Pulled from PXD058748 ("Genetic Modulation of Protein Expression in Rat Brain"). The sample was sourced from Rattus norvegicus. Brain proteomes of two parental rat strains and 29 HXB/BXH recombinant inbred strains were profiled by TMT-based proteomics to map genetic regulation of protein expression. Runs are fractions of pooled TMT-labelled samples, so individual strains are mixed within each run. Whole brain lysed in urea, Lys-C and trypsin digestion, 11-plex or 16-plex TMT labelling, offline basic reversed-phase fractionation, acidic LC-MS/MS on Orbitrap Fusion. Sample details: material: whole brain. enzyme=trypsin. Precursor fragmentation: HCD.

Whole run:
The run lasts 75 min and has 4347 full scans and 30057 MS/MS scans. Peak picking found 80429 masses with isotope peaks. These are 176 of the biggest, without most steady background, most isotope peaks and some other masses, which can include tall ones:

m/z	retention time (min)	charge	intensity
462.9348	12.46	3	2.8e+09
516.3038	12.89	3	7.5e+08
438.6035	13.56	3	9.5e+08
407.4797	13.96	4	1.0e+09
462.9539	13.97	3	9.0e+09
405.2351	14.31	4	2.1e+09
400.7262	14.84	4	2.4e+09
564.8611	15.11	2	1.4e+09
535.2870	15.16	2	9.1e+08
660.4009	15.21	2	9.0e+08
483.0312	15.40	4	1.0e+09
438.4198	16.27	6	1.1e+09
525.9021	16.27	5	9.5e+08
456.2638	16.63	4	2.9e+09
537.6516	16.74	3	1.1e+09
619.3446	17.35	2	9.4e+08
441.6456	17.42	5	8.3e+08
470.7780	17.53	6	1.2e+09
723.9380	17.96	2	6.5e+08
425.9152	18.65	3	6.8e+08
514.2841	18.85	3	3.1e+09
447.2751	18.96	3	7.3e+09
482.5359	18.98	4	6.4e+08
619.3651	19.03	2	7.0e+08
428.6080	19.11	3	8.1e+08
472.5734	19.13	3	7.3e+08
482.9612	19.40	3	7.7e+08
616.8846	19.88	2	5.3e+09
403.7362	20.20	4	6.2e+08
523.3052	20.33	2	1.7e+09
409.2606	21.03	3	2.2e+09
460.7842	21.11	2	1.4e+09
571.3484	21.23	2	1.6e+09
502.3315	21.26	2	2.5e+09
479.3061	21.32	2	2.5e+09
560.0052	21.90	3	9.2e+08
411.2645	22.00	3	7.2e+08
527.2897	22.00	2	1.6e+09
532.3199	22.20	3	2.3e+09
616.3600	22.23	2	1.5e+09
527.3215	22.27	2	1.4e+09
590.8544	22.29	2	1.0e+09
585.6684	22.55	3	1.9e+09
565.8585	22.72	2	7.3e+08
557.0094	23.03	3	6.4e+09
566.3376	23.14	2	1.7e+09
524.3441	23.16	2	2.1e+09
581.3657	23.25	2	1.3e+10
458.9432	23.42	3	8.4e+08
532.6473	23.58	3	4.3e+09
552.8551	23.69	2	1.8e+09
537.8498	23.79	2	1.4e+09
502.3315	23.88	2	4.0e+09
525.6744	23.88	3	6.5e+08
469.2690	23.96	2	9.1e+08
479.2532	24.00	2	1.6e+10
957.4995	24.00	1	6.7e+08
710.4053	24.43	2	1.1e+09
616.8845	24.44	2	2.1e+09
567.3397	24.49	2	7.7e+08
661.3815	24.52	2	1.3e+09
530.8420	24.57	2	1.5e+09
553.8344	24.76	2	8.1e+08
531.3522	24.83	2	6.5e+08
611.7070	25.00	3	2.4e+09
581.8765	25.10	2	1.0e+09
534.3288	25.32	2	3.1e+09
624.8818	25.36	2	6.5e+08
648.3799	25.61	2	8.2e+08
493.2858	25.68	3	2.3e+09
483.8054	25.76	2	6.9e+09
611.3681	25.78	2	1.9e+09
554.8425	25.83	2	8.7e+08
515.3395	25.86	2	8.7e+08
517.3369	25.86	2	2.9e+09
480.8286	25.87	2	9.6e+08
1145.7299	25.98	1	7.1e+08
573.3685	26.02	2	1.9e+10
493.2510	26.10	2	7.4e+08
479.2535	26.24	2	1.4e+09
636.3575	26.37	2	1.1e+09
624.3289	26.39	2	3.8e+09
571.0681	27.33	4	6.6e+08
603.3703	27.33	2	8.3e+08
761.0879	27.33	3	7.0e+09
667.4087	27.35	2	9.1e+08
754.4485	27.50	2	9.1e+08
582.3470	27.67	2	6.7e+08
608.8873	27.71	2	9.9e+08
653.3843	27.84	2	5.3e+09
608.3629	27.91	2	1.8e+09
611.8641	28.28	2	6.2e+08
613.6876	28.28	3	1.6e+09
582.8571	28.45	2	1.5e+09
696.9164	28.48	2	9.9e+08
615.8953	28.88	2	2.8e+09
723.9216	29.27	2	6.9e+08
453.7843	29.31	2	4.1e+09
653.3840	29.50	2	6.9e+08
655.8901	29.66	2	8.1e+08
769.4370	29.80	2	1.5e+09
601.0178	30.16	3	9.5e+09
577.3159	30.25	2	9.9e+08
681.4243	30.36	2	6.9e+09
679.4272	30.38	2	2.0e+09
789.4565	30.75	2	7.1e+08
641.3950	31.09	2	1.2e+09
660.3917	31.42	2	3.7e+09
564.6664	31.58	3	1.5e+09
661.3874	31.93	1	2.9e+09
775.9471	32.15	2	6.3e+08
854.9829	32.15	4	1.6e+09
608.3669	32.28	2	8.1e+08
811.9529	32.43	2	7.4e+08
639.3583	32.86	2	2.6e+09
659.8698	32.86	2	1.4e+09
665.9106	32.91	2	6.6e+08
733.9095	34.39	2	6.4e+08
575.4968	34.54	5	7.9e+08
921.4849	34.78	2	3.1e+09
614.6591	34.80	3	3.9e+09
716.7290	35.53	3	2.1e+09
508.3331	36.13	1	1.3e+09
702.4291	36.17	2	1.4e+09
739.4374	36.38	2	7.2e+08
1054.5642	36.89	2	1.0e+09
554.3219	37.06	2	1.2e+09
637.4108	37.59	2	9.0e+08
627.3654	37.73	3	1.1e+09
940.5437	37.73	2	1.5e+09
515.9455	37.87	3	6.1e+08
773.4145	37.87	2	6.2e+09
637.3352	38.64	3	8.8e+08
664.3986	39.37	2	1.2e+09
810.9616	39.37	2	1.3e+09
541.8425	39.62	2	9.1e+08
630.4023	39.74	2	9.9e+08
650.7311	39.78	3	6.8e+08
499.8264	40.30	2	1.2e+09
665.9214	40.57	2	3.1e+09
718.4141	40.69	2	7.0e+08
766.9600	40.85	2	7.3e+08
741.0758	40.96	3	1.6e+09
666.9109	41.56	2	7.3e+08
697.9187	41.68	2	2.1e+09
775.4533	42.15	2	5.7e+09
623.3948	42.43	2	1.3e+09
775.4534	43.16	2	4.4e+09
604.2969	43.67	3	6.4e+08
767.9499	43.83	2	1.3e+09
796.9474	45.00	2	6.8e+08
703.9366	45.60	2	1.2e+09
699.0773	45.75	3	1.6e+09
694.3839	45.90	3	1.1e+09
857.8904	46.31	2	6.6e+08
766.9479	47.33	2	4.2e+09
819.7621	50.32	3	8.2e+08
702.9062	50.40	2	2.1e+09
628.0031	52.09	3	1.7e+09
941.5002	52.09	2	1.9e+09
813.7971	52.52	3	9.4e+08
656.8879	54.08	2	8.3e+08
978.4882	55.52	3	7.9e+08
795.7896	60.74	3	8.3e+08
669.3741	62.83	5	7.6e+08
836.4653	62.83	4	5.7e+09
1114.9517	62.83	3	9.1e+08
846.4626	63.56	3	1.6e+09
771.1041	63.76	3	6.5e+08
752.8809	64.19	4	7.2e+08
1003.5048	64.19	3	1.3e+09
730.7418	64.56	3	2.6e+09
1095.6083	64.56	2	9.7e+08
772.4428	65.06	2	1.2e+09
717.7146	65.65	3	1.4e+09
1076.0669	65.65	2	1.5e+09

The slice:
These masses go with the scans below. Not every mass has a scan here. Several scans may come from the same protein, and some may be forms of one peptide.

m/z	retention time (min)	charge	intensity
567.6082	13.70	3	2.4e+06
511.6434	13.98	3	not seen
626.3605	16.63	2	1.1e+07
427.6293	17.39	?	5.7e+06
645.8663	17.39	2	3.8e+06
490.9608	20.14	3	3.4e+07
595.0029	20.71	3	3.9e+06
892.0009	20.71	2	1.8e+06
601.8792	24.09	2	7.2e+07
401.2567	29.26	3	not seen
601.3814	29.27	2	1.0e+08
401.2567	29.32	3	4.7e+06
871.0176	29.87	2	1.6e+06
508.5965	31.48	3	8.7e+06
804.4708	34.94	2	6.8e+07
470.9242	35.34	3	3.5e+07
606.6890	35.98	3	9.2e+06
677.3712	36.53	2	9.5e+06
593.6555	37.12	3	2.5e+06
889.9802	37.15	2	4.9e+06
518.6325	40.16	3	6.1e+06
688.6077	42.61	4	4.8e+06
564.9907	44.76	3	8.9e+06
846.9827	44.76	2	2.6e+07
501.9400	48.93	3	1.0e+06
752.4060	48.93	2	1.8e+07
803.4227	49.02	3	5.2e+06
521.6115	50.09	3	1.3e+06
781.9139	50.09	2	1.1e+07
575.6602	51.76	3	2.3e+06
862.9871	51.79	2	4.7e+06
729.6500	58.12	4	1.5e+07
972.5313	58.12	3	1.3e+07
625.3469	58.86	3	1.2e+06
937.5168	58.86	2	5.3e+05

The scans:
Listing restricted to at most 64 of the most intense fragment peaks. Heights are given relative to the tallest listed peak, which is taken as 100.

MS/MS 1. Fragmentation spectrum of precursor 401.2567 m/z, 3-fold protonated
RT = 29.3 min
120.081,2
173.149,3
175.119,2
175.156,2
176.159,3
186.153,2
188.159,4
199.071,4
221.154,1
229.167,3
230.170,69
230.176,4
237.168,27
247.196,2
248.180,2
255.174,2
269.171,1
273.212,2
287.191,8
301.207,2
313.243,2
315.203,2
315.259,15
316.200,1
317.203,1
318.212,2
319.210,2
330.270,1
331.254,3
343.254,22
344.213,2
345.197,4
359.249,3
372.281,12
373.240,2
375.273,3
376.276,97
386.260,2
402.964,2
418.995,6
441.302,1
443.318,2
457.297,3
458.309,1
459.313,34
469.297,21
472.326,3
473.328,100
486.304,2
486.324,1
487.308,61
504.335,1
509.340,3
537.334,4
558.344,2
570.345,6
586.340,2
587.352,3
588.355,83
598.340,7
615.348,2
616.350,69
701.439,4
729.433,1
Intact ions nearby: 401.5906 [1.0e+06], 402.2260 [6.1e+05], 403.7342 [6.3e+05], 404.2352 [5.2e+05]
Fragment matches: cleaved tag (230.170), y2^2 (237.168), a1 (315.259), b1 (343.254), y1-17 (359.249), a2 (372.281), y1 (376.276), a3 (459.313), b3-18 (469.297), y2 (473.328), b3 (487.308), a4 (588.355), b4-18 (598.340), b4 (616.350), a5 (701.439), b5 (729.433)
Shortlist:
  [TMT6plex]-LGSELPK[TMT6plex]	probable
Protein: Neural cell adhesion molecule L1-like protein (Chl1, M0RC17)

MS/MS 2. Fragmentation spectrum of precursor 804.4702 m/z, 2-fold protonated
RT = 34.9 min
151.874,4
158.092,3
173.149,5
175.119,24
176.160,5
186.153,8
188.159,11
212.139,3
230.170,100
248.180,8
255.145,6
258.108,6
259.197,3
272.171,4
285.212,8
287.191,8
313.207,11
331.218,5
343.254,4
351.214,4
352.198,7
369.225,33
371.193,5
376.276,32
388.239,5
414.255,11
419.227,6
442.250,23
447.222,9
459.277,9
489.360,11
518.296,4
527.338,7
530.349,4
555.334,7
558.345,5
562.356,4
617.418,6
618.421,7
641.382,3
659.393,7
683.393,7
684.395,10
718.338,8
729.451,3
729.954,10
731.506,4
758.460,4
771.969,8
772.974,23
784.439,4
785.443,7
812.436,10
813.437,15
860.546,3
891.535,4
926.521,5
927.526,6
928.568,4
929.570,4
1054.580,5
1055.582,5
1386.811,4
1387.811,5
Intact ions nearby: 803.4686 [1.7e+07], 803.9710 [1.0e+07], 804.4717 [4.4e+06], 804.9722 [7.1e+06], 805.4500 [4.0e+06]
Fragment matches: y1-17 (158.092), y1 (175.119), cleaved tag (230.170), y2-17 (255.145), y2 (272.171), b1 (331.218), y3-18 (351.214), y3-17 (352.198), y3 (369.225), b2-17 (442.250), b2 (459.277), a3 (530.349), b3 (558.345), b4-18 (641.382), b4 (659.393), b5 (758.460), b7 (928.568), b7+i (929.570)
Shortlist:
  [TMT6plex]-TQVTVLGVPDPPR	confident
Protein: Neural cell adhesion molecule L1-like protein (Chl1, M0RC17)

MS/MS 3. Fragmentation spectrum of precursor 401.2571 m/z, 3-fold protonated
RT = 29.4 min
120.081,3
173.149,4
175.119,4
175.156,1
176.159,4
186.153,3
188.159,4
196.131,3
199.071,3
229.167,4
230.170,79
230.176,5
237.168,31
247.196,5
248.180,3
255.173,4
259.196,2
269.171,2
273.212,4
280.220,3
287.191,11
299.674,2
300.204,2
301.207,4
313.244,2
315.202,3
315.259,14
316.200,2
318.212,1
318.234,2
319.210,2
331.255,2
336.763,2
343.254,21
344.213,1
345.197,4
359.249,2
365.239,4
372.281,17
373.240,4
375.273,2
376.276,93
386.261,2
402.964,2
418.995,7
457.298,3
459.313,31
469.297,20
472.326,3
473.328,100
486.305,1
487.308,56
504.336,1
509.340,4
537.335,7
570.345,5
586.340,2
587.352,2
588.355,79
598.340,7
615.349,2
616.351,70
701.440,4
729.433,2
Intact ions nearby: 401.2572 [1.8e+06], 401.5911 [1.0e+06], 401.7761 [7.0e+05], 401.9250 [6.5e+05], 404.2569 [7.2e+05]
Same precursor as scan 1 and at about the same time. Recurring here: scan 1's b1, b3, b4, b5, y1, y2 and y2^2.
Fragment matches: cleaved tag (230.170), y2^2 (237.168), a1 (315.259), b1 (343.254), y1-17 (359.249), a2 (372.281), y1 (376.276), a3 (459.313), b3-18 (469.297), y2 (473.328), b3 (487.308), a4 (588.355), b4-18 (598.340), b4 (616.351), a5 (701.440), b5 (729.433)
Shortlist:
  [TMT6plex]-LGSELPK[TMT6plex]	probable
Protein: Neural cell adhesion molecule L1-like protein (Chl1, M0RC17)

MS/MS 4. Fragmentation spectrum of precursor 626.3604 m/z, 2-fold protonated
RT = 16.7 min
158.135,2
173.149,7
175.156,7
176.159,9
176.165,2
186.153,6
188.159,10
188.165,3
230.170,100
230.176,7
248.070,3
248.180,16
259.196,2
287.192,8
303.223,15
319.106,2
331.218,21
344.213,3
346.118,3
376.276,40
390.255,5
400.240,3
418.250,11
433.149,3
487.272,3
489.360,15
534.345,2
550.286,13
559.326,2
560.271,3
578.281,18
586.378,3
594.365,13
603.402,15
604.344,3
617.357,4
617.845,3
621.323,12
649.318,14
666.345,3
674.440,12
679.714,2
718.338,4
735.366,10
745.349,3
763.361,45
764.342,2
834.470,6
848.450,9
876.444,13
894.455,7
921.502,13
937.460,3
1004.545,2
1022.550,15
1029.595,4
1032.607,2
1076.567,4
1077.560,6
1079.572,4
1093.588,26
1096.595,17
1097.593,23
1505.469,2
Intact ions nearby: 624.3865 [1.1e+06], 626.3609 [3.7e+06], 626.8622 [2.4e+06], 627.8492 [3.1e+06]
Fragment matches: cleaved tag (230.170), internal SC[Carbamidomethyl] (248.070), a1 (303.223), internal SC[Carbamidomethyl]A (319.106), b1 (331.218), internal C[Carbamidomethyl]AN (346.118), y1 (376.276), a2 (390.255), b2-18 (400.240), b2 (418.250), internal SC[Carbamidomethyl]AN (433.149), y2 (489.360), a3 (550.286), b3-18 (560.271), b3 (578.281), y3-17 (586.378), y3 (603.402), precursor-18^2 (617.357), precursor-17^2 (617.845), a4 (621.323), b4 (649.318), y4 (674.440), a5 (735.366), b5-18 (745.349), b5 (763.361), y5 (834.470), a6 (848.450), b6 (876.444), y6 (921.502)
Shortlist:
  [TMT6plex]-TSC[Carbamidomethyl]ANLK[TMT6plex]	confident
Protein: Rap guanine nucleotide exchange factor 2 (Rapgef2, A0ABK0LJJ5)

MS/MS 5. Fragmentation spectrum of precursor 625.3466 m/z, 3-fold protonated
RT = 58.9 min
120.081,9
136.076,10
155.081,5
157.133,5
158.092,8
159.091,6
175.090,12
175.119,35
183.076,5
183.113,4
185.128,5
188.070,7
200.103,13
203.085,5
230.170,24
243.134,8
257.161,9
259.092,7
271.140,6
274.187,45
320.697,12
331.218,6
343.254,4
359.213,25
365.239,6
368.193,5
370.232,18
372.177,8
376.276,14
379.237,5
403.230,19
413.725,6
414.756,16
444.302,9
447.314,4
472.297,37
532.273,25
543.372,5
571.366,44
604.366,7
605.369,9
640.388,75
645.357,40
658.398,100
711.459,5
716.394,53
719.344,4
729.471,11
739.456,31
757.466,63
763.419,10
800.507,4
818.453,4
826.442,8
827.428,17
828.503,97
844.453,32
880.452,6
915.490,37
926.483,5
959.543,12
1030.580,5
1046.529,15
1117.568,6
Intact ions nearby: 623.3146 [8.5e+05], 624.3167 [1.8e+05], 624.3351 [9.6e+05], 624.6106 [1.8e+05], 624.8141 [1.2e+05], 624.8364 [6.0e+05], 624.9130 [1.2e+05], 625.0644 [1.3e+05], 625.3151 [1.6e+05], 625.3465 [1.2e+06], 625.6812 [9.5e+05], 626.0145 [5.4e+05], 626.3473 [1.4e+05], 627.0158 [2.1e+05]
Fragment matches: internal AL-28 (157.133), y1-17 (158.092), internal AM-28 (175.090), y1 (175.119), internal AL (185.128), internal AQ (200.103), internal AM (203.085), cleaved tag (230.170), internal LE (243.134), y2-17 (257.161), internal EE (259.092), internal AQA (271.140), y2 (274.187), a1 (331.218), b1 (359.213), internal LEE (372.177), y3 (403.230), y7-18^2 (413.725), a2 (444.302), b2 (472.297), y4 (532.273), a3 (543.372), b3 (571.366), b4-18 (640.388), y5 (645.357), b4 (658.398), y6 (716.394), a5 (729.471), b5-18 (739.456), b5 (757.466), a6 (800.507), y7-18 (826.442), y7-17 (827.428), b6 (828.503), y7 (844.453), y8 (915.490), b7 (959.543), b8 (1030.580), y9 (1046.529), y10 (1117.568)
Shortlist:
  [TMT6plex]-EIVSVAMAQALEEVR	confident
Protein: Golgin subfamily A member 1 (Golga1, A6JEW1)

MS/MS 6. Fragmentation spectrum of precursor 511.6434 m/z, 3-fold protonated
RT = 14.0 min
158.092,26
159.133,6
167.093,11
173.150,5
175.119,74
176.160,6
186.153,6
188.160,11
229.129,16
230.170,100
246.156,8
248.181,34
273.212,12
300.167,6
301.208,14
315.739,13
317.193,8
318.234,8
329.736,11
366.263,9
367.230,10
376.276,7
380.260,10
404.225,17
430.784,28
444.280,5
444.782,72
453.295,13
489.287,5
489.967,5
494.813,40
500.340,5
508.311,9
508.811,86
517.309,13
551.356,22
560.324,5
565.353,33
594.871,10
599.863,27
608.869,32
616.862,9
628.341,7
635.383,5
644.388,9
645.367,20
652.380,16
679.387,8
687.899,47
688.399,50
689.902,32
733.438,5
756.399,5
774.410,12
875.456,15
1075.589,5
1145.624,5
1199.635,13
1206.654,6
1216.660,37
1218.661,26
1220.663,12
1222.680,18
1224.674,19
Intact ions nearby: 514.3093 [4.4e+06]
Fragment matches: y1-17 (158.092), y1 (175.119), y2-17 (229.129), cleaved tag (230.170), y2 (246.156), a1 (273.212), y3-17 (300.167), b1 (301.208), y3 (317.193), b2^2 (329.736), b3^2 (380.260), y4 (404.225), b4^2 (444.782), b5^2 (508.811), y5 (517.309), b6^2 (565.353), b7-18^2 (599.863), b7^2 (608.869), y9^2 (616.862), y6-17 (628.341), b8-18^2 (635.383), b8^2 (644.388), y6 (645.367), y7-18 (756.399), y7 (774.410), y8 (875.456)
Shortlist:
  [TMT6plex]-AK[TMT6plex]TEQLSAAR	confident
Protein: Spectrin beta chain (LOC314251, A6HCB4)

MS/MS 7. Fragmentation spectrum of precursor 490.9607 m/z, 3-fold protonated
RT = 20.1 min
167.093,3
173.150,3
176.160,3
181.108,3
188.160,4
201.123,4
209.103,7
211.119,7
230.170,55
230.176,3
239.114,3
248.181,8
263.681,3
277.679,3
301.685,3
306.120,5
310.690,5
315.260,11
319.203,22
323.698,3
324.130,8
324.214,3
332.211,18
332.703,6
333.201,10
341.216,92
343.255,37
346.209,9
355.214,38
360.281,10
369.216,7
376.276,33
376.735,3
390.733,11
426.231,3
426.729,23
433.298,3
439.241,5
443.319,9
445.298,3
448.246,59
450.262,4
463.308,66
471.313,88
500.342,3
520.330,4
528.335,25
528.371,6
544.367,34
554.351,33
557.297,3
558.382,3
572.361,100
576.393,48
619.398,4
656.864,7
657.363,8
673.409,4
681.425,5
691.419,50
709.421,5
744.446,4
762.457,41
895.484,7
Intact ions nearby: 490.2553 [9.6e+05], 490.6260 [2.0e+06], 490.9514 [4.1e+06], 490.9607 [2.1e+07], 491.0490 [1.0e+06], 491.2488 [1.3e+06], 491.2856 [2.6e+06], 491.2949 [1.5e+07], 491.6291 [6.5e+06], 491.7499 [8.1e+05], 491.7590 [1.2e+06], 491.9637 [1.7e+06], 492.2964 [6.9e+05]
Fragment matches: internal HA-28 (181.108), internal LS (201.123), internal HA (209.103), internal TH-28 (211.119), cleaved tag (230.170), internal TH (239.114), a1 (315.260), internal HAD (324.130), b1 (343.255), b4^2 (355.214), y1 (376.276), b5^2 (390.733), b6-18^2 (439.241), a2 (443.319), y2-18 (445.298), b6^2 (448.246), y6^2 (450.262), y2 (463.308), b2 (471.313), a3 (544.367), b3-18 (554.351), y3-18 (558.382), b3 (572.361), y3 (576.393), y4-18 (673.409), a4 (681.425), y4 (691.419), b4 (709.421), y5-18 (744.446), y5 (762.457), b6 (895.484)
Shortlist:
  [TMT6plex]-LQTHADLSK[TMT6plex]	confident
Protein: Spectrin beta chain (LOC314251, A6HCB4)

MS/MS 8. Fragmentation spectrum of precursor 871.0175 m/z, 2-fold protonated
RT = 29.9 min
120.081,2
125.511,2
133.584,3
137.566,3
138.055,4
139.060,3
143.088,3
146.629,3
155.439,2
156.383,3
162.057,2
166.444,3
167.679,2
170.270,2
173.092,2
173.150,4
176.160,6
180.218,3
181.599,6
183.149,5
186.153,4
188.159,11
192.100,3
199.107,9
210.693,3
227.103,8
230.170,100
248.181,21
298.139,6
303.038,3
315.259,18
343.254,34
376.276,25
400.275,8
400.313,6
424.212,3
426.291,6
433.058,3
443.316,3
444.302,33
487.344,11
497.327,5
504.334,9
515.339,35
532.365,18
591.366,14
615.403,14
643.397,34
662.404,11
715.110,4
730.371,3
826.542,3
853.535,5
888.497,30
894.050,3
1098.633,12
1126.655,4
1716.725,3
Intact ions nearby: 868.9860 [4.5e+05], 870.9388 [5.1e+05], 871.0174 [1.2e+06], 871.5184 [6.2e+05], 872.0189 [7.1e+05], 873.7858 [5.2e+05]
Fragment matches: internal TA (173.092), internal PE-28 (199.107), internal PE (227.103), cleaved tag (230.170), internal PEA (298.139), a1 (315.259), b1 (343.254), y1 (376.276), b2-18 (426.291), b2 (444.302), a3 (487.344), b3-18 (497.327), y2 (504.334), b3 (515.339), y3 (591.366), a4 (615.403), b4 (643.397), y4 (662.404), b6 (853.535), y6 (888.497), y8 (1098.633)
Shortlist:
  [TMT6plex]-LTAQPLPEASQK[TMT6plex]	confident
Protein: Neural proliferation differentiation and control protein 1 (Npdc1, F7EWX9)

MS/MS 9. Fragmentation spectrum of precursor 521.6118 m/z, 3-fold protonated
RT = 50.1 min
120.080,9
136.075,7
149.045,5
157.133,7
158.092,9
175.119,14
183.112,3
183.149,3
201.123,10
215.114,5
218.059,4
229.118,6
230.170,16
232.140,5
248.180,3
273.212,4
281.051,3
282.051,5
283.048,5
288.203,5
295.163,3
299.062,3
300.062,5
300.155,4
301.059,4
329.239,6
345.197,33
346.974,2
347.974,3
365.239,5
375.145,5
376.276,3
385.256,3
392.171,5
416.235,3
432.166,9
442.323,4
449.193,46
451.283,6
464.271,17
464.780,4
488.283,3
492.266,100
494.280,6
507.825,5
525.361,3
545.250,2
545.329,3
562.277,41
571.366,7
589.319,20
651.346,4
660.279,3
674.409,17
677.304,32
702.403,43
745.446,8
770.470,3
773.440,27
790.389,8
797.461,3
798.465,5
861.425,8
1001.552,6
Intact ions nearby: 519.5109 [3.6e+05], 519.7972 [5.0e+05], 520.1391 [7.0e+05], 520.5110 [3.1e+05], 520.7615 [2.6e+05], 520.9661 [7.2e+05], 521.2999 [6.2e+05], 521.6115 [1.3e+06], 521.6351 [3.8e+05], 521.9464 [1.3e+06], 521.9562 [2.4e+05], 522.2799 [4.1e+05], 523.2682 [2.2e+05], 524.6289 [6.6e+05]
Fragment matches: F immonium (120.080), y1-17 (158.092), y1 (175.119), internal LD-28 (201.123), y2-17 (215.114), internal GC[Carbamidomethyl] (218.059), internal LD (229.118), cleaved tag (230.170), y2 (232.140), internal ALD (300.155), b1 (345.197), y3-17 (375.145), y3 (392.171), y4-17 (432.166), y4 (449.193), a2 (464.271), b2 (492.266), y5-17 (545.250), y5 (562.277), b3 (589.319), y6-17 (660.279), a4 (674.409), y6 (677.304), b4 (702.403), a5 (745.446), b5 (773.440), y7 (790.389), y8 (861.425), b7 (1001.552)
Shortlist:
  [TMT6plex]-DFPLALDIGC[Carbamidomethyl]GR	confident
Protein: Arginine-hydroxylase NDUFAF5, mitochondrial (Ndufaf5, B2GV71)

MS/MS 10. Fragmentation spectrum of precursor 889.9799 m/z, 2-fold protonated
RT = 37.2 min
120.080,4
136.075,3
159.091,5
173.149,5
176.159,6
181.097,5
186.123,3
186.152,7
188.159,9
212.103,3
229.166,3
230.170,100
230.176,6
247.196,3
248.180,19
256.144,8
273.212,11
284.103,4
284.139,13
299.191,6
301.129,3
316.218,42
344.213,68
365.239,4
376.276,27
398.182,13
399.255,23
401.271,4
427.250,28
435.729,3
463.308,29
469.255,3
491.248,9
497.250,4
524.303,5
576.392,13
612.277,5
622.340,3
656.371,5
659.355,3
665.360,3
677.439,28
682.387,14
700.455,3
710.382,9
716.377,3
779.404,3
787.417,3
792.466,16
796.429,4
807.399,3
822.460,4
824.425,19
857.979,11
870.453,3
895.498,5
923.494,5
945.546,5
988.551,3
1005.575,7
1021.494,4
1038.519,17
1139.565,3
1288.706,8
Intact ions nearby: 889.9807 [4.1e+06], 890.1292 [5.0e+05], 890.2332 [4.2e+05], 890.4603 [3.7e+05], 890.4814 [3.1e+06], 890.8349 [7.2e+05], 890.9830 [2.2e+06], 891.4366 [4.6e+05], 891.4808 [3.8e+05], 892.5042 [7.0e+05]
Fragment matches: W immonium (159.091), cleaved tag (230.170), a1 (316.218), b1 (344.213), y1 (376.276), internal PWN (398.182), b2-64 (427.250), y2 (463.308), b2 (491.248), internal PWNV (497.250), b3-64 (524.303), y3 (576.392), internal PWNVD (612.277), y4 (677.439), b4-64 (710.382), y5 (792.466), b5-64 (824.425), precursor-64^2 (857.979), b6-64 (923.494), y7-17 (988.551), y7 (1005.575), b7-64 (1038.519), b8-64 (1139.565), y9 (1288.706)
Shortlist:
  [TMT6plex]-NM[Oxidation]PWNVDTLSK[TMT6plex]	confident
Protein: Hsp90 co-chaperone Cdc37 (Cdc37, Q63692)

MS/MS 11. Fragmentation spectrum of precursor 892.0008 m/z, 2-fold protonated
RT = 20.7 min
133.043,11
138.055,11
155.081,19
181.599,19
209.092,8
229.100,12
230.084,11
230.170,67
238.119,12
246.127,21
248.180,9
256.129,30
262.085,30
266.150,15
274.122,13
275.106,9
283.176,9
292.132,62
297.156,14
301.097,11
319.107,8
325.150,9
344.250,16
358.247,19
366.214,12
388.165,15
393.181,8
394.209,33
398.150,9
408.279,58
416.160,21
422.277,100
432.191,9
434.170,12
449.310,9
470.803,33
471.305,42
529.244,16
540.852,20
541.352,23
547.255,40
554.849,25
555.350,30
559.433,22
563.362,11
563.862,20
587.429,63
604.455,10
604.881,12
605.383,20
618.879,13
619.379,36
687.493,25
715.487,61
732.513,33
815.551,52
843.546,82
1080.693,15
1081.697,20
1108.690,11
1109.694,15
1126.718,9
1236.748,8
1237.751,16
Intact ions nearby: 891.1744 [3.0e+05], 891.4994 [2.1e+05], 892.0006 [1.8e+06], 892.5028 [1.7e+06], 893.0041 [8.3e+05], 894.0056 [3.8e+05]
Fragment matches: C(cam) immonium (133.043), cleaved tag (230.170), internal PGT-18 (238.119), internal PGT (256.129), internal PPA (266.150), y2-18 (274.122), y2 (292.132), internal PAQ (297.156), internal GTC[Carbamidomethyl]-18 (301.097), internal GTC[Carbamidomethyl] (319.107), y3 (393.181), internal QPPA (394.209), internal PGTC[Carbamidomethyl] (416.160), y4-18 (432.191), y5-18 (529.244), y5 (547.255), b6^2 (554.849), b6^2+i (555.350), a1 (559.433), b1 (587.429), b7^2 (618.879), a2 (687.493), b2 (715.487), a3 (815.551), b3 (843.546), a6 (1080.693), b6 (1108.690), b7 (1236.748)
Shortlist:
  [TMT6plex]-K[TMT6plex]QQPPAQPGTC[Carbamidomethyl]I	confident
Protein: Attractin (Atrn, Q99J86)

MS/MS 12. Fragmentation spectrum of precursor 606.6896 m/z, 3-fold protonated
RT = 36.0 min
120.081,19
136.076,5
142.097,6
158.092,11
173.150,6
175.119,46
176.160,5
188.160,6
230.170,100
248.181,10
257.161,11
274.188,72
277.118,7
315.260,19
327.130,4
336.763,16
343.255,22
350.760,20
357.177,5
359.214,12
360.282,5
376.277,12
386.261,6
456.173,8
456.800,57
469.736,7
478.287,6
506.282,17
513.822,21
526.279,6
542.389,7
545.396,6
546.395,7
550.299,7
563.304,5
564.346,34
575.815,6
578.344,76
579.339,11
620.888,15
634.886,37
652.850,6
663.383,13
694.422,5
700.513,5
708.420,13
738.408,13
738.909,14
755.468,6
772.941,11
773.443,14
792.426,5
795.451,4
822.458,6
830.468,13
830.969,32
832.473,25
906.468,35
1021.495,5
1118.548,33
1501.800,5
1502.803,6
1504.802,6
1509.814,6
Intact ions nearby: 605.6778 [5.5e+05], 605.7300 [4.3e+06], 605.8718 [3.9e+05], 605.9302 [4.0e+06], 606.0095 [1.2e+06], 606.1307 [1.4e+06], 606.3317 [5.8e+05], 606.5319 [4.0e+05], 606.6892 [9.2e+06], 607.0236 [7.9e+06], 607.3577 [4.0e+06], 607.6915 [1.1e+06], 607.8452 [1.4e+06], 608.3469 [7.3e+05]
Fragment matches: F immonium (120.081), y1-17 (158.092), y1 (175.119), cleaved tag (230.170), y2-17 (257.161), y2 (274.188), internal FE (277.118), a1 (315.260), internal PDN (327.130), b1 (343.255), b2^2 (350.760), internal NEL (357.177), internal PDNE (456.173), b4^2 (456.800), b5^2 (513.822), y4 (550.299), b6^2 (578.344), b7^2 (634.886), y5 (663.383), b2 (700.513), b8^2 (708.420), y10^2 (738.408), y10^2+i (738.909), b9^2 (772.941), b9^2+i (773.443), y6 (792.426), y7 (906.468), y8 (1021.495), y9 (1118.548)
Shortlist:
  [TMT6plex]-IK[TMT6plex]PDNELFEVR	confident
Protein: Golgin subfamily A member 1 (Golga1, A6JEW1)

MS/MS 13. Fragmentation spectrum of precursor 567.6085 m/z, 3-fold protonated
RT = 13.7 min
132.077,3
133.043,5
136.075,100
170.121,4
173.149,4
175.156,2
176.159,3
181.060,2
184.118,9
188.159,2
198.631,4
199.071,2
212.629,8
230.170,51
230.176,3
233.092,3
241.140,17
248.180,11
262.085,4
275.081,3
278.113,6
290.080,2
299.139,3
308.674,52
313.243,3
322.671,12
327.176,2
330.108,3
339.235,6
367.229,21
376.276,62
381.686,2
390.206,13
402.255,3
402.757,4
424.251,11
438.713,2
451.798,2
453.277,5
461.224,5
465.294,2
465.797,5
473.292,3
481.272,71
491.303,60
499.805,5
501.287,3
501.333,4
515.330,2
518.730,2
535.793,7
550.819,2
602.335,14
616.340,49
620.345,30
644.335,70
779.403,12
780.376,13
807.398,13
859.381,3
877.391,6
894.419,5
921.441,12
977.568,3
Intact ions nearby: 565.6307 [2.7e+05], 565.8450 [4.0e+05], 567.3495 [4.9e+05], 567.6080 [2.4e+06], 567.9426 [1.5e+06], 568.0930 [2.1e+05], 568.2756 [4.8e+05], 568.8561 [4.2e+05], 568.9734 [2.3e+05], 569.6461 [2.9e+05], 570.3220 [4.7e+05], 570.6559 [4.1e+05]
Fragment matches: C(cam) immonium (133.043), Y immonium (136.075), b1^2 (184.118), b2^2 (212.629), cleaved tag (230.170), b3^2 (241.140), internal C[Carbamidomethyl]E-28 (262.085), internal NC[Carbamidomethyl] (275.081), internal YN (278.113), internal C[Carbamidomethyl]E (290.080), b4^2 (322.671), a1 (339.235), b1 (367.229), y1 (376.276), y4-18^2 (381.686), b2 (424.251), a3 (453.277), b6^2 (461.224), y2-18 (473.292), b3 (481.272), y2 (491.303), y3-18 (602.335), a4 (616.340), y3 (620.345), b4 (644.335), a5 (779.403), y4 (780.376), b5 (807.398), y5-17 (877.391), y5 (894.419), b6 (921.441)
Shortlist:
  [TMT6plex]-HGGYYNC[Carbamidomethyl]EDK[TMT6plex]	confident
Protein: Tissue alpha-L-fucosidase (Fuca1, P17164)

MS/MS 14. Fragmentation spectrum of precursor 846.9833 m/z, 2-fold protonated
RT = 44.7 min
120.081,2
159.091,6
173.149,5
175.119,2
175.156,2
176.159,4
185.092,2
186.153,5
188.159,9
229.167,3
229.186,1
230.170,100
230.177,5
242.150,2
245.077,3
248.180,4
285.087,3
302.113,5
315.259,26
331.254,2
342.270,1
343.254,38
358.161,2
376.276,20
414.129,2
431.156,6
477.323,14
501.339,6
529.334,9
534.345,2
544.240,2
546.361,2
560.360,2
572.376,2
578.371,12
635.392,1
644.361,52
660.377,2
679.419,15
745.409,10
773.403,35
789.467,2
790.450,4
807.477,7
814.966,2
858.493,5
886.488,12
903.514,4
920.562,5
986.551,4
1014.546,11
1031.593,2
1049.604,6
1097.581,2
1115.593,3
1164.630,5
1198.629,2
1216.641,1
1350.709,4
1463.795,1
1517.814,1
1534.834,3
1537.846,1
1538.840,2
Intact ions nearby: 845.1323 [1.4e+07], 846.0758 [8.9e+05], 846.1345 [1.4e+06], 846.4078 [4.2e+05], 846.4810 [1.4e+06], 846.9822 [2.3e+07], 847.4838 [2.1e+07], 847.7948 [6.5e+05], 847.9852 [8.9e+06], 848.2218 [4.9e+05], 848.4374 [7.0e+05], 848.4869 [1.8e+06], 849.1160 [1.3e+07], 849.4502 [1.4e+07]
Fragment matches: W immonium (159.091), cleaved tag (230.170), internal LQ (242.150), internal DE (245.077), internal WD (302.113), a1 (315.259), b1 (343.254), internal DEL (358.161), y1 (376.276), internal WDE (431.156), y2 (477.323), a2 (501.339), b2 (529.334), internal WDEL (544.240), y3-18 (560.360), y3 (578.371), b3 (644.361), y4 (679.419), a4 (745.409), b4 (773.403), y5-18 (789.467), y5-17 (790.450), y5 (807.477), a5 (858.493), b5 (886.488), y6 (920.562), a6 (986.551), b6 (1014.546), y7-18 (1031.593), y7 (1049.604), b7-18 (1097.581), b7 (1115.593), y8 (1164.630), b8-18 (1198.629), b8 (1216.641), y9 (1350.709)
Shortlist:
  [TMT6plex]-LWDELQTTTK[TMT6plex]	confident
Protein: Spectrin beta chain (LOC314251, A6HCB4)

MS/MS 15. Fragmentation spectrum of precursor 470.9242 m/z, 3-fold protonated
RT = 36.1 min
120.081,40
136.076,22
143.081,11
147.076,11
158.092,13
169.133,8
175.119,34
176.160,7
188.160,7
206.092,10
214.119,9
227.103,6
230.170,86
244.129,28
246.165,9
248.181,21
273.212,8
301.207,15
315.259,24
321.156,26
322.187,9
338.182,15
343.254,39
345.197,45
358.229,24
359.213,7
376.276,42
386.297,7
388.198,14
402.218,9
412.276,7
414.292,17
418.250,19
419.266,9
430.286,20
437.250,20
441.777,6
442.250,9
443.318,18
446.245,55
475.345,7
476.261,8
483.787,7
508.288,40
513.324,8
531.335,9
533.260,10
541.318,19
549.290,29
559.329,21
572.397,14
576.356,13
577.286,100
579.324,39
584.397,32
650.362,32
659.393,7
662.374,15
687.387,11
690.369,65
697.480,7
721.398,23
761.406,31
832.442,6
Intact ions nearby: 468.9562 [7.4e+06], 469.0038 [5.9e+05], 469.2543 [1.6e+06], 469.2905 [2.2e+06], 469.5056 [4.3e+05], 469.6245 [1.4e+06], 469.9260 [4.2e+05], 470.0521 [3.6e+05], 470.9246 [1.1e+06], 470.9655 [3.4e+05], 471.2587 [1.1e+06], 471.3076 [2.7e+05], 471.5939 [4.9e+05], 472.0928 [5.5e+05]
Fragment matches: Y immonium (136.076), internal AA (143.081), y1-17 (158.092), y1 (175.119), internal AAA (214.119), cleaved tag (230.170), y2-17 (321.156), y2 (338.182), b1 (345.197), a2 (418.250), y3 (437.250), b2 (446.245), y4 (508.288), a3 (549.290), b3 (577.286), y5 (579.324), y6 (650.362), a4 (662.374), b4 (690.369), y7 (721.398), b5 (761.406), b6 (832.442)
Shortlist:
  [TMT6plex]-DTMLAAAAVYR	confident
Protein: Arginine-hydroxylase NDUFAF5, mitochondrial (Ndufaf5, B2GV71)

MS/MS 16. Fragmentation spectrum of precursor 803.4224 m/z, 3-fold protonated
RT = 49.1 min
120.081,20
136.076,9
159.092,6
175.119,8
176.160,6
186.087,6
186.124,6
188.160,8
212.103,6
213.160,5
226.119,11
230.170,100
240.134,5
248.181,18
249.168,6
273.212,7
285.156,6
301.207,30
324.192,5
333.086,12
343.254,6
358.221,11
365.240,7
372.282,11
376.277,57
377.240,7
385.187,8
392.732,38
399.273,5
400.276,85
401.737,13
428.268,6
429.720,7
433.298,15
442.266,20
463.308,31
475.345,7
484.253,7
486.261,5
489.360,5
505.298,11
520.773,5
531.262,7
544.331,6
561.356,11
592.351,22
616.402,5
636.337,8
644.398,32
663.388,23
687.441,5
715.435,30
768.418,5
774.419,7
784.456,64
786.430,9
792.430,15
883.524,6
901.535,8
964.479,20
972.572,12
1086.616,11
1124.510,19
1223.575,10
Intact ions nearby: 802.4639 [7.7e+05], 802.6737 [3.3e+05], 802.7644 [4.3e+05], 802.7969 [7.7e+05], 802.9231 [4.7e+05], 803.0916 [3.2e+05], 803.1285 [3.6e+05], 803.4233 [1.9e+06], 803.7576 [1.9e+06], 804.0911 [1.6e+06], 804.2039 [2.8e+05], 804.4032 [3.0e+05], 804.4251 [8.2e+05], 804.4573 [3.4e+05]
Fragment matches: F immonium (120.081), internal AN (186.087), cleaved tag (230.170), a1 (273.212), internal VAN (285.156), b1 (301.207), internal C[Carbamidomethyl]GD (333.086), a2 (372.282), y1 (376.277), b2 (400.276), y2 (463.308), y3 (592.351), a4 (616.402), b4 (644.398), y4 (663.388), a5 (687.441), b5 (715.435), y5-18 (774.419), b6-18 (784.456), y5 (792.430), b7-18 (883.524), b7 (901.535), y7 (964.479), b8 (972.572), b9 (1086.616), y8 (1124.510), y9 (1223.575)
Shortlist:
  [TMT6plex]-AVPFASVANVVC[Carbamidomethyl]GDEAESK[TMT6plex]	confident
Protein: Complement component C1q receptor (Cd93, Q9ET61)

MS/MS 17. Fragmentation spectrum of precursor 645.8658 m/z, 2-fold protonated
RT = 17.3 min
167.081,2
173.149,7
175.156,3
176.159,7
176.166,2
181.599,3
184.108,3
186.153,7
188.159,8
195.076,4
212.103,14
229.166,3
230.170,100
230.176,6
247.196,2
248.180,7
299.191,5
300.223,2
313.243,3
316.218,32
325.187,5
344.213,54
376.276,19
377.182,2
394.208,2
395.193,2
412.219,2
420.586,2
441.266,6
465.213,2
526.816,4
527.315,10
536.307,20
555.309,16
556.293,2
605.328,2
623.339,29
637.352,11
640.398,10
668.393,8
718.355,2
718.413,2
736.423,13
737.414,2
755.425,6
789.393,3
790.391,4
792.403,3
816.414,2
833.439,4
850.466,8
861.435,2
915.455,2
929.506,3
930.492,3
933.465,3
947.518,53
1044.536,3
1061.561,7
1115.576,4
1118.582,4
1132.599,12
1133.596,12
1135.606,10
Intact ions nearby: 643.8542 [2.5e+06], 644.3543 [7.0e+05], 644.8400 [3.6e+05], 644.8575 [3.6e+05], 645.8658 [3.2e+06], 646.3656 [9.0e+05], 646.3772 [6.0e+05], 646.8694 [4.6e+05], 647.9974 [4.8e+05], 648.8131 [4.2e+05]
Fragment matches: internal PN-28 (184.108), internal PN (212.103), cleaved tag (230.170), a1 (316.218), internal PNL (325.187), b1 (344.213), y1 (376.276), internal PNLS (412.219), b2 (441.266), a3 (527.315), y2 (536.307), b3 (555.309), y3-18 (605.328), y3 (623.339), precursor-17^2 (637.352), a4 (640.398), b4 (668.393), y4-18 (718.413), y4 (736.423), b5-18 (737.414), b5 (755.425), y5-17 (833.439), y5 (850.466), b6 (915.455), y6-18 (929.506), y6-17 (930.492), y6 (947.518)
Shortlist:
  [TMT6plex]-NPNLSC[Carbamidomethyl]K[TMT6plex]	confident
Protein: Zinc finger TRAF-type-containing protein 1 (Zftraf1, P0DW89)

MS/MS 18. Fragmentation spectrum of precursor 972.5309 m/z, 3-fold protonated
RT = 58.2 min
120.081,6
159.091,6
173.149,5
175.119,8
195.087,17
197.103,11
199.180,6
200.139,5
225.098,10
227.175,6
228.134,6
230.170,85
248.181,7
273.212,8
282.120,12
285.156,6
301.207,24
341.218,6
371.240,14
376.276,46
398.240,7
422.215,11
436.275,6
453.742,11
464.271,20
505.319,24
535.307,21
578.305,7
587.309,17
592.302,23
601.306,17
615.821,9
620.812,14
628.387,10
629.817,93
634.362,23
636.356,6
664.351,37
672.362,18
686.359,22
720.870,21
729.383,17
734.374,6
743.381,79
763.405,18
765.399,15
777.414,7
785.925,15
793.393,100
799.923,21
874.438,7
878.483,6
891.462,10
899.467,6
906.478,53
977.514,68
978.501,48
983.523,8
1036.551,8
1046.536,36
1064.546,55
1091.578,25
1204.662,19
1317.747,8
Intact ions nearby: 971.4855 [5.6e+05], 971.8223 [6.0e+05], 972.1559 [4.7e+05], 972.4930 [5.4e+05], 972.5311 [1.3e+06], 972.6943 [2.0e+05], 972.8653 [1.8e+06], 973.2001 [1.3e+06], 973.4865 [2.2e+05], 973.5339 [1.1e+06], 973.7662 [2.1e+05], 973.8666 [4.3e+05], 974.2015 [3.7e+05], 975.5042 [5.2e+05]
Fragment matches: internal HG (195.087), internal SH-28 (197.103), internal II-28 (199.180), internal LN-28 (200.139), internal SH (225.098), internal II (227.175), internal LN (228.134), cleaved tag (230.170), a1 (273.212), internal SHG (282.120), internal GLN (285.156), b1 (301.207), internal LNI (341.218), y1 (376.276), internal GLNI (398.240), internal HGLN (422.215), a2 (436.275), b2 (464.271), y2 (505.319), b3 (535.307), b9-18^2 (592.302), b9^2 (601.306), b10-18^2 (620.812), b10^2 (629.817), y3 (634.362), a4 (636.356), b4 (664.351), b11^2 (686.359), b12-18^2 (734.374), b12^2 (743.381), y4 (763.405), a5 (765.399), b5 (793.393), b13^2 (799.923), y5-17 (874.438), a6 (878.483), y5 (891.462), b6 (906.478), b7 (977.514), y6 (978.501), a8 (1036.551), b8-18 (1046.536), b8 (1064.546), y7 (1091.578), y8 (1204.662), y9 (1317.747)
Shortlist:
  [TMT6plex]-AYAEELASHGLNIILISQEEEK[TMT6plex]	confident
Protein: Inactive hydroxysteroid dehydrogenase-like protein 1 (Hsdl1, Q4V8B7)

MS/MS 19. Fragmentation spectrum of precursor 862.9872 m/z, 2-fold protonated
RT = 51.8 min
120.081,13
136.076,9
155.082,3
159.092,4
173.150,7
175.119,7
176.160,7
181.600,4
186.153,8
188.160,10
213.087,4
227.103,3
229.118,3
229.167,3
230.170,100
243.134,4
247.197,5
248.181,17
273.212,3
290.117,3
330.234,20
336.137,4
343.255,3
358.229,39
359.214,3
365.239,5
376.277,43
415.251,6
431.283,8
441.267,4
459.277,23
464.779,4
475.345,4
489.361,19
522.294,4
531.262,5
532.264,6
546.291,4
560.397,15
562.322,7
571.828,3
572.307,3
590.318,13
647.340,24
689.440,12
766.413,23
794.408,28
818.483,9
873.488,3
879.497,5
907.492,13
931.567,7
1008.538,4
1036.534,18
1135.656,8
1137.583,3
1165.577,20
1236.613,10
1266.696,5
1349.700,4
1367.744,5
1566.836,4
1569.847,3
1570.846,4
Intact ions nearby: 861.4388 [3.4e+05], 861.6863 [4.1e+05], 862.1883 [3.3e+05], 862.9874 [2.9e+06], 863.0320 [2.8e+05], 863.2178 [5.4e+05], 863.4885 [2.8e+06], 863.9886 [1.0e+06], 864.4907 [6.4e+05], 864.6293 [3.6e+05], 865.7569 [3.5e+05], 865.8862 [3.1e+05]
Fragment matches: F immonium (120.081), cleaved tag (230.170), internal LE (243.134), internal TMG (290.117), a1 (330.234), internal MGF (336.137), b1 (358.229), y1 (376.277), a2 (431.283), b2-18 (441.267), b2 (459.277), y2 (489.361), y3 (560.397), a3 (562.322), b3-18 (572.307), b3 (590.318), b4 (647.340), y4 (689.440), a5 (766.413), b5 (794.408), y5 (818.483), a6 (879.497), b6 (907.492), y6 (931.567), a7 (1008.538), b7 (1036.534), y8 (1135.656), a8 (1137.583), b8 (1165.577), b9 (1236.613), y9 (1266.696), b10 (1349.700), y10 (1367.744)
Shortlist:
  [TMT6plex]-QTMGFLEEALK[TMT6plex]	confident
Protein: Exocyst complex component 8 (Exoc8, O54924)

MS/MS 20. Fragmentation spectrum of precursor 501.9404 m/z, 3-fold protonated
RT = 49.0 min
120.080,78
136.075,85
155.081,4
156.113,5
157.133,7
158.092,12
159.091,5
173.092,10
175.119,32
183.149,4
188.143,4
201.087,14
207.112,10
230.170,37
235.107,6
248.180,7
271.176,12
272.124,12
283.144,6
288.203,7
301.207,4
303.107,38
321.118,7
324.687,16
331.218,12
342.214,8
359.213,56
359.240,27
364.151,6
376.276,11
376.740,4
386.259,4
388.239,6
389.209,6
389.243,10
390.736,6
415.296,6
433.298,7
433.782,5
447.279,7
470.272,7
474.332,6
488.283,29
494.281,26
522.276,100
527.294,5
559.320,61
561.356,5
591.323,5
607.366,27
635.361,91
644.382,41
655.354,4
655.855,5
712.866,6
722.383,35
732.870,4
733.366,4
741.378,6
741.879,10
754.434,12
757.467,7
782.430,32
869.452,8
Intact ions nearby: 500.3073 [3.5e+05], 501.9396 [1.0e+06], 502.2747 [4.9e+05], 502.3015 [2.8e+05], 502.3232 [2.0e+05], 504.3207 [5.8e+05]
Fragment matches: F immonium (120.080), Y immonium (136.075), y1-17 (158.092), internal AE-28 (173.092), y1 (175.119), internal AE (201.087), internal YA-28 (207.112), cleaved tag (230.170), internal YA (235.107), y2-17 (271.176), internal AEA (272.124), y2 (288.203), a1 (331.218), y3-17 (342.214), b1 (359.213), y3 (359.240), internal YAE (364.151), y4-18 (470.272), y4 (488.283), a2 (494.281), b2 (522.276), y5 (559.320), a3 (607.366), b3 (635.361), y6 (722.383), a4 (754.434), b4 (782.430), y7 (869.452)
Shortlist:
  [TMT6plex]-EYLFYAEALR	confident
Protein: Sorting nexin-4 (Snx4, A0A8I6AAD8)

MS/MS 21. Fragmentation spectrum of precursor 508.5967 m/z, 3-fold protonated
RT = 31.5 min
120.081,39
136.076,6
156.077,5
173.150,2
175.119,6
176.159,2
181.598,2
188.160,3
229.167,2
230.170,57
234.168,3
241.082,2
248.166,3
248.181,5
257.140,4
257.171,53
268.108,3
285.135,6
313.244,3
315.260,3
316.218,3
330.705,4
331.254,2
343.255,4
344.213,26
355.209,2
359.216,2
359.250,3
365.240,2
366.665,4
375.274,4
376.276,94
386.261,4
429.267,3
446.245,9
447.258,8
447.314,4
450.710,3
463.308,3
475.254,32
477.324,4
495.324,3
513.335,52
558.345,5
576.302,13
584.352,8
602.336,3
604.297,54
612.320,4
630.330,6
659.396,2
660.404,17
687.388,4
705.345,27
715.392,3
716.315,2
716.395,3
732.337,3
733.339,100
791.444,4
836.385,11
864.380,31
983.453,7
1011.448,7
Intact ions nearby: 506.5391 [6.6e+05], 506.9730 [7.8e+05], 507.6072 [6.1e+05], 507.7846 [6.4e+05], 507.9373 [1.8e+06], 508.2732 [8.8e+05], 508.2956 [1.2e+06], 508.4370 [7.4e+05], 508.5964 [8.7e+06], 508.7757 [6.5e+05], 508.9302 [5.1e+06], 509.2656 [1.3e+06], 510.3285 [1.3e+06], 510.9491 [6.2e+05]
Fragment matches: F immonium (120.081), cleaved tag (230.170), internal FH-28 (257.140), y2^2 (257.171), internal FH (285.135), a1 (316.218), y3^2 (330.705), b1 (344.213), y1-17 (359.250), y1 (376.276), a2 (447.258), b2 (475.254), y2-18 (495.324), y2 (513.335), a3 (576.302), b3 (604.297), y3 (660.404), a4 (705.345), b4-17 (716.315), b4 (733.339), y4 (791.444), a5 (836.385), b5 (864.380), a6 (983.453), b6 (1011.448)
Shortlist:
  [TMT6plex]-NMEEMFHK[TMT6plex]	confident
Protein: Voltage-dependent calcium channel subunit alpha-2/delta-3 (Cacna2d3, Q8CFG5)

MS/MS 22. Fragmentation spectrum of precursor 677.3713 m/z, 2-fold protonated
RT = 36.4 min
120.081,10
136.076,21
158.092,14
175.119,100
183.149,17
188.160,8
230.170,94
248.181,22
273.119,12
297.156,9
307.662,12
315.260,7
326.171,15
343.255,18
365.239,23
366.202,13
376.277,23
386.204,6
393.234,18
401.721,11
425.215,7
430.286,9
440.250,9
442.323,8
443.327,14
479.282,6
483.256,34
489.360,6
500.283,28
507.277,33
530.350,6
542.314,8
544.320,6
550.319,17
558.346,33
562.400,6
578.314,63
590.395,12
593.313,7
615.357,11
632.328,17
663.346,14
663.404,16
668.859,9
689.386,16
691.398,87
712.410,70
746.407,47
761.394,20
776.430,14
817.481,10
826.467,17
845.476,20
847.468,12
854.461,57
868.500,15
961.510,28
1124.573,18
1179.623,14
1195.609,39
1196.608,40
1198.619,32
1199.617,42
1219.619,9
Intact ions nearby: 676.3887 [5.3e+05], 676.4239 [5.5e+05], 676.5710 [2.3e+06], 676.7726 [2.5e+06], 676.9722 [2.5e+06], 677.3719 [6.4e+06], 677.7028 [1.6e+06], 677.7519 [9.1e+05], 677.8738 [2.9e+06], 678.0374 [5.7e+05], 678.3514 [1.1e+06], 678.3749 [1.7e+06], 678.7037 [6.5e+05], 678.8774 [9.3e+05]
Fragment matches: Y immonium (136.076), y1-17 (158.092), y1 (175.119), cleaved tag (230.170), y2-17 (273.119), internal PLD (326.171), a1 (365.239), y3-17 (386.204), b1 (393.234), a2 (479.282), y4-17 (483.256), y4 (500.283), b2 (507.277), a3 (550.319), b3 (578.314), y5 (663.346), a4 (663.404), precursor-17^2 (668.859), b4 (691.398), y6 (776.430), a5 (826.467), y7 (847.468), b5 (854.461), y8 (961.510), b8 (1179.623)
Shortlist:
  [TMT6plex]-YNALYPLDR	confident
Protein: Exocyst complex component 8 (Exoc8, O54924)

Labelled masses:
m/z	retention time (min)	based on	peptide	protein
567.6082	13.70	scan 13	[TMT6plex]-HGGYYNC[Carbamidomethyl]EDK[TMT6plex]	Fuca1
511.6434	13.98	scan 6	[TMT6plex]-AK[TMT6plex]TEQLSAAR	Spectrin beta chain (A6HCB4)
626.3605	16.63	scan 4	[TMT6plex]-TSC[Carbamidomethyl]ANLK[TMT6plex]	Rapgef2
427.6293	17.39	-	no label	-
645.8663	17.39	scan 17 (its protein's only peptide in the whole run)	[TMT6plex]-NPNLSC[Carbamidomethyl]K[TMT6plex]	Zftraf1 (rests on one peptide)
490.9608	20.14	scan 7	[TMT6plex]-LQTHADLSK[TMT6plex]	Spectrin beta chain (A6HCB4)
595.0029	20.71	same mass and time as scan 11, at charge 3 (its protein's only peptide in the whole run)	[TMT6plex]-K[TMT6plex]QQPPAQPGTC[Carbamidomethyl]I	Atrn (rests on one peptide)
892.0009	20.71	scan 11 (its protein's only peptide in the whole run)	[TMT6plex]-K[TMT6plex]QQPPAQPGTC[Carbamidomethyl]I	Atrn (rests on one peptide)
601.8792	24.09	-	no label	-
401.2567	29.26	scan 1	[TMT6plex]-LGSELPK[TMT6plex]	Chl1
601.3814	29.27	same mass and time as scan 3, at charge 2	[TMT6plex]-LGSELPK[TMT6plex]	Chl1
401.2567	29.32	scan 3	[TMT6plex]-LGSELPK[TMT6plex]	Chl1
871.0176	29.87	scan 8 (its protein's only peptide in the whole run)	[TMT6plex]-LTAQPLPEASQK[TMT6plex]	Npdc1 (rests on one peptide)
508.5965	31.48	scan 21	[TMT6plex]-NMEEMFHK[TMT6plex]	Cacna2d3
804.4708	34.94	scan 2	[TMT6plex]-TQVTVLGVPDPPR	Chl1
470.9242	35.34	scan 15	[TMT6plex]-DTMLAAAAVYR	Ndufaf5
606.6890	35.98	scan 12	[TMT6plex]-IK[TMT6plex]PDNELFEVR	Golga1
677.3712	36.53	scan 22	[TMT6plex]-YNALYPLDR	Exoc8
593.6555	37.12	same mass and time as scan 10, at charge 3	[TMT6plex]-NM[Oxidation]PWNVDTLSK[TMT6plex]	Cdc37
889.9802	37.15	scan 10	[TMT6plex]-NM[Oxidation]PWNVDTLSK[TMT6plex]	Cdc37
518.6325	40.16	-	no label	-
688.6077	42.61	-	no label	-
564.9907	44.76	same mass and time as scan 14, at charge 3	[TMT6plex]-LWDELQTTTK[TMT6plex]	Spectrin beta chain (A6HCB4)
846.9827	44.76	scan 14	[TMT6plex]-LWDELQTTTK[TMT6plex]	Spectrin beta chain (A6HCB4)
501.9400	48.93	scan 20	[TMT6plex]-EYLFYAEALR	Snx4
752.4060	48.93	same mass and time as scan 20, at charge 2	[TMT6plex]-EYLFYAEALR	Snx4
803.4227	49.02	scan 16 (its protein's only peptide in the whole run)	[TMT6plex]-AVPFASVANVVC[Carbamidomethyl]GDEAESK[TMT6plex]	Cd93 (rests on one peptide)
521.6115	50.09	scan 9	[TMT6plex]-DFPLALDIGC[Carbamidomethyl]GR	Ndufaf5
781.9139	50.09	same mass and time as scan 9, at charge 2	[TMT6plex]-DFPLALDIGC[Carbamidomethyl]GR	Ndufaf5
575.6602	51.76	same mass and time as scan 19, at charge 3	[TMT6plex]-QTMGFLEEALK[TMT6plex]	Exoc8
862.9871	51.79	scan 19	[TMT6plex]-QTMGFLEEALK[TMT6plex]	Exoc8
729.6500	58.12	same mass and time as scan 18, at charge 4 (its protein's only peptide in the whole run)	[TMT6plex]-AYAEELASHGLNIILISQEEEK[TMT6plex]	Hsdl1 (rests on one peptide)
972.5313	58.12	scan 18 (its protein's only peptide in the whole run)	[TMT6plex]-AYAEELASHGLNIILISQEEEK[TMT6plex]	Hsdl1 (rests on one peptide)
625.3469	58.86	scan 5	[TMT6plex]-EIVSVAMAQALEEVR	Golga1
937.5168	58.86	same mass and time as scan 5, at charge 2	[TMT6plex]-EIVSVAMAQALEEVR	Golga1

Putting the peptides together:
- Scans 1, 2 and 3: 2 peptides of Neural cell adhesion molecule L1-like protein (Chl1, M0RC17). These scans cover residues 292-298 and 619-631 of its 1224 residues.
- Scans 5 and 12: 2 peptides of Golgin subfamily A member 1 (Golga1, A6JEW1). These scans cover residues 476-490 and 648-658 of its 758 residues.
- Scans 6, 7 and 14: 3 peptides of Spectrin beta chain (LOC314251, A6HCB4). These scans cover residues 1360-1379 and 1385-1393 of its 2347 residues.
- Scans 9 and 15: 2 peptides of Arginine-hydroxylase NDUFAF5, mitochondrial (Ndufaf5, B2GV71). These scans cover residues 89-100 and 277-287 of its 343 residues.
- Scans 19 and 22: 2 peptides of Exocyst complex component 8 (Exoc8, O54924). These scans cover residues 218-226 and 614-624 of its 716 residues.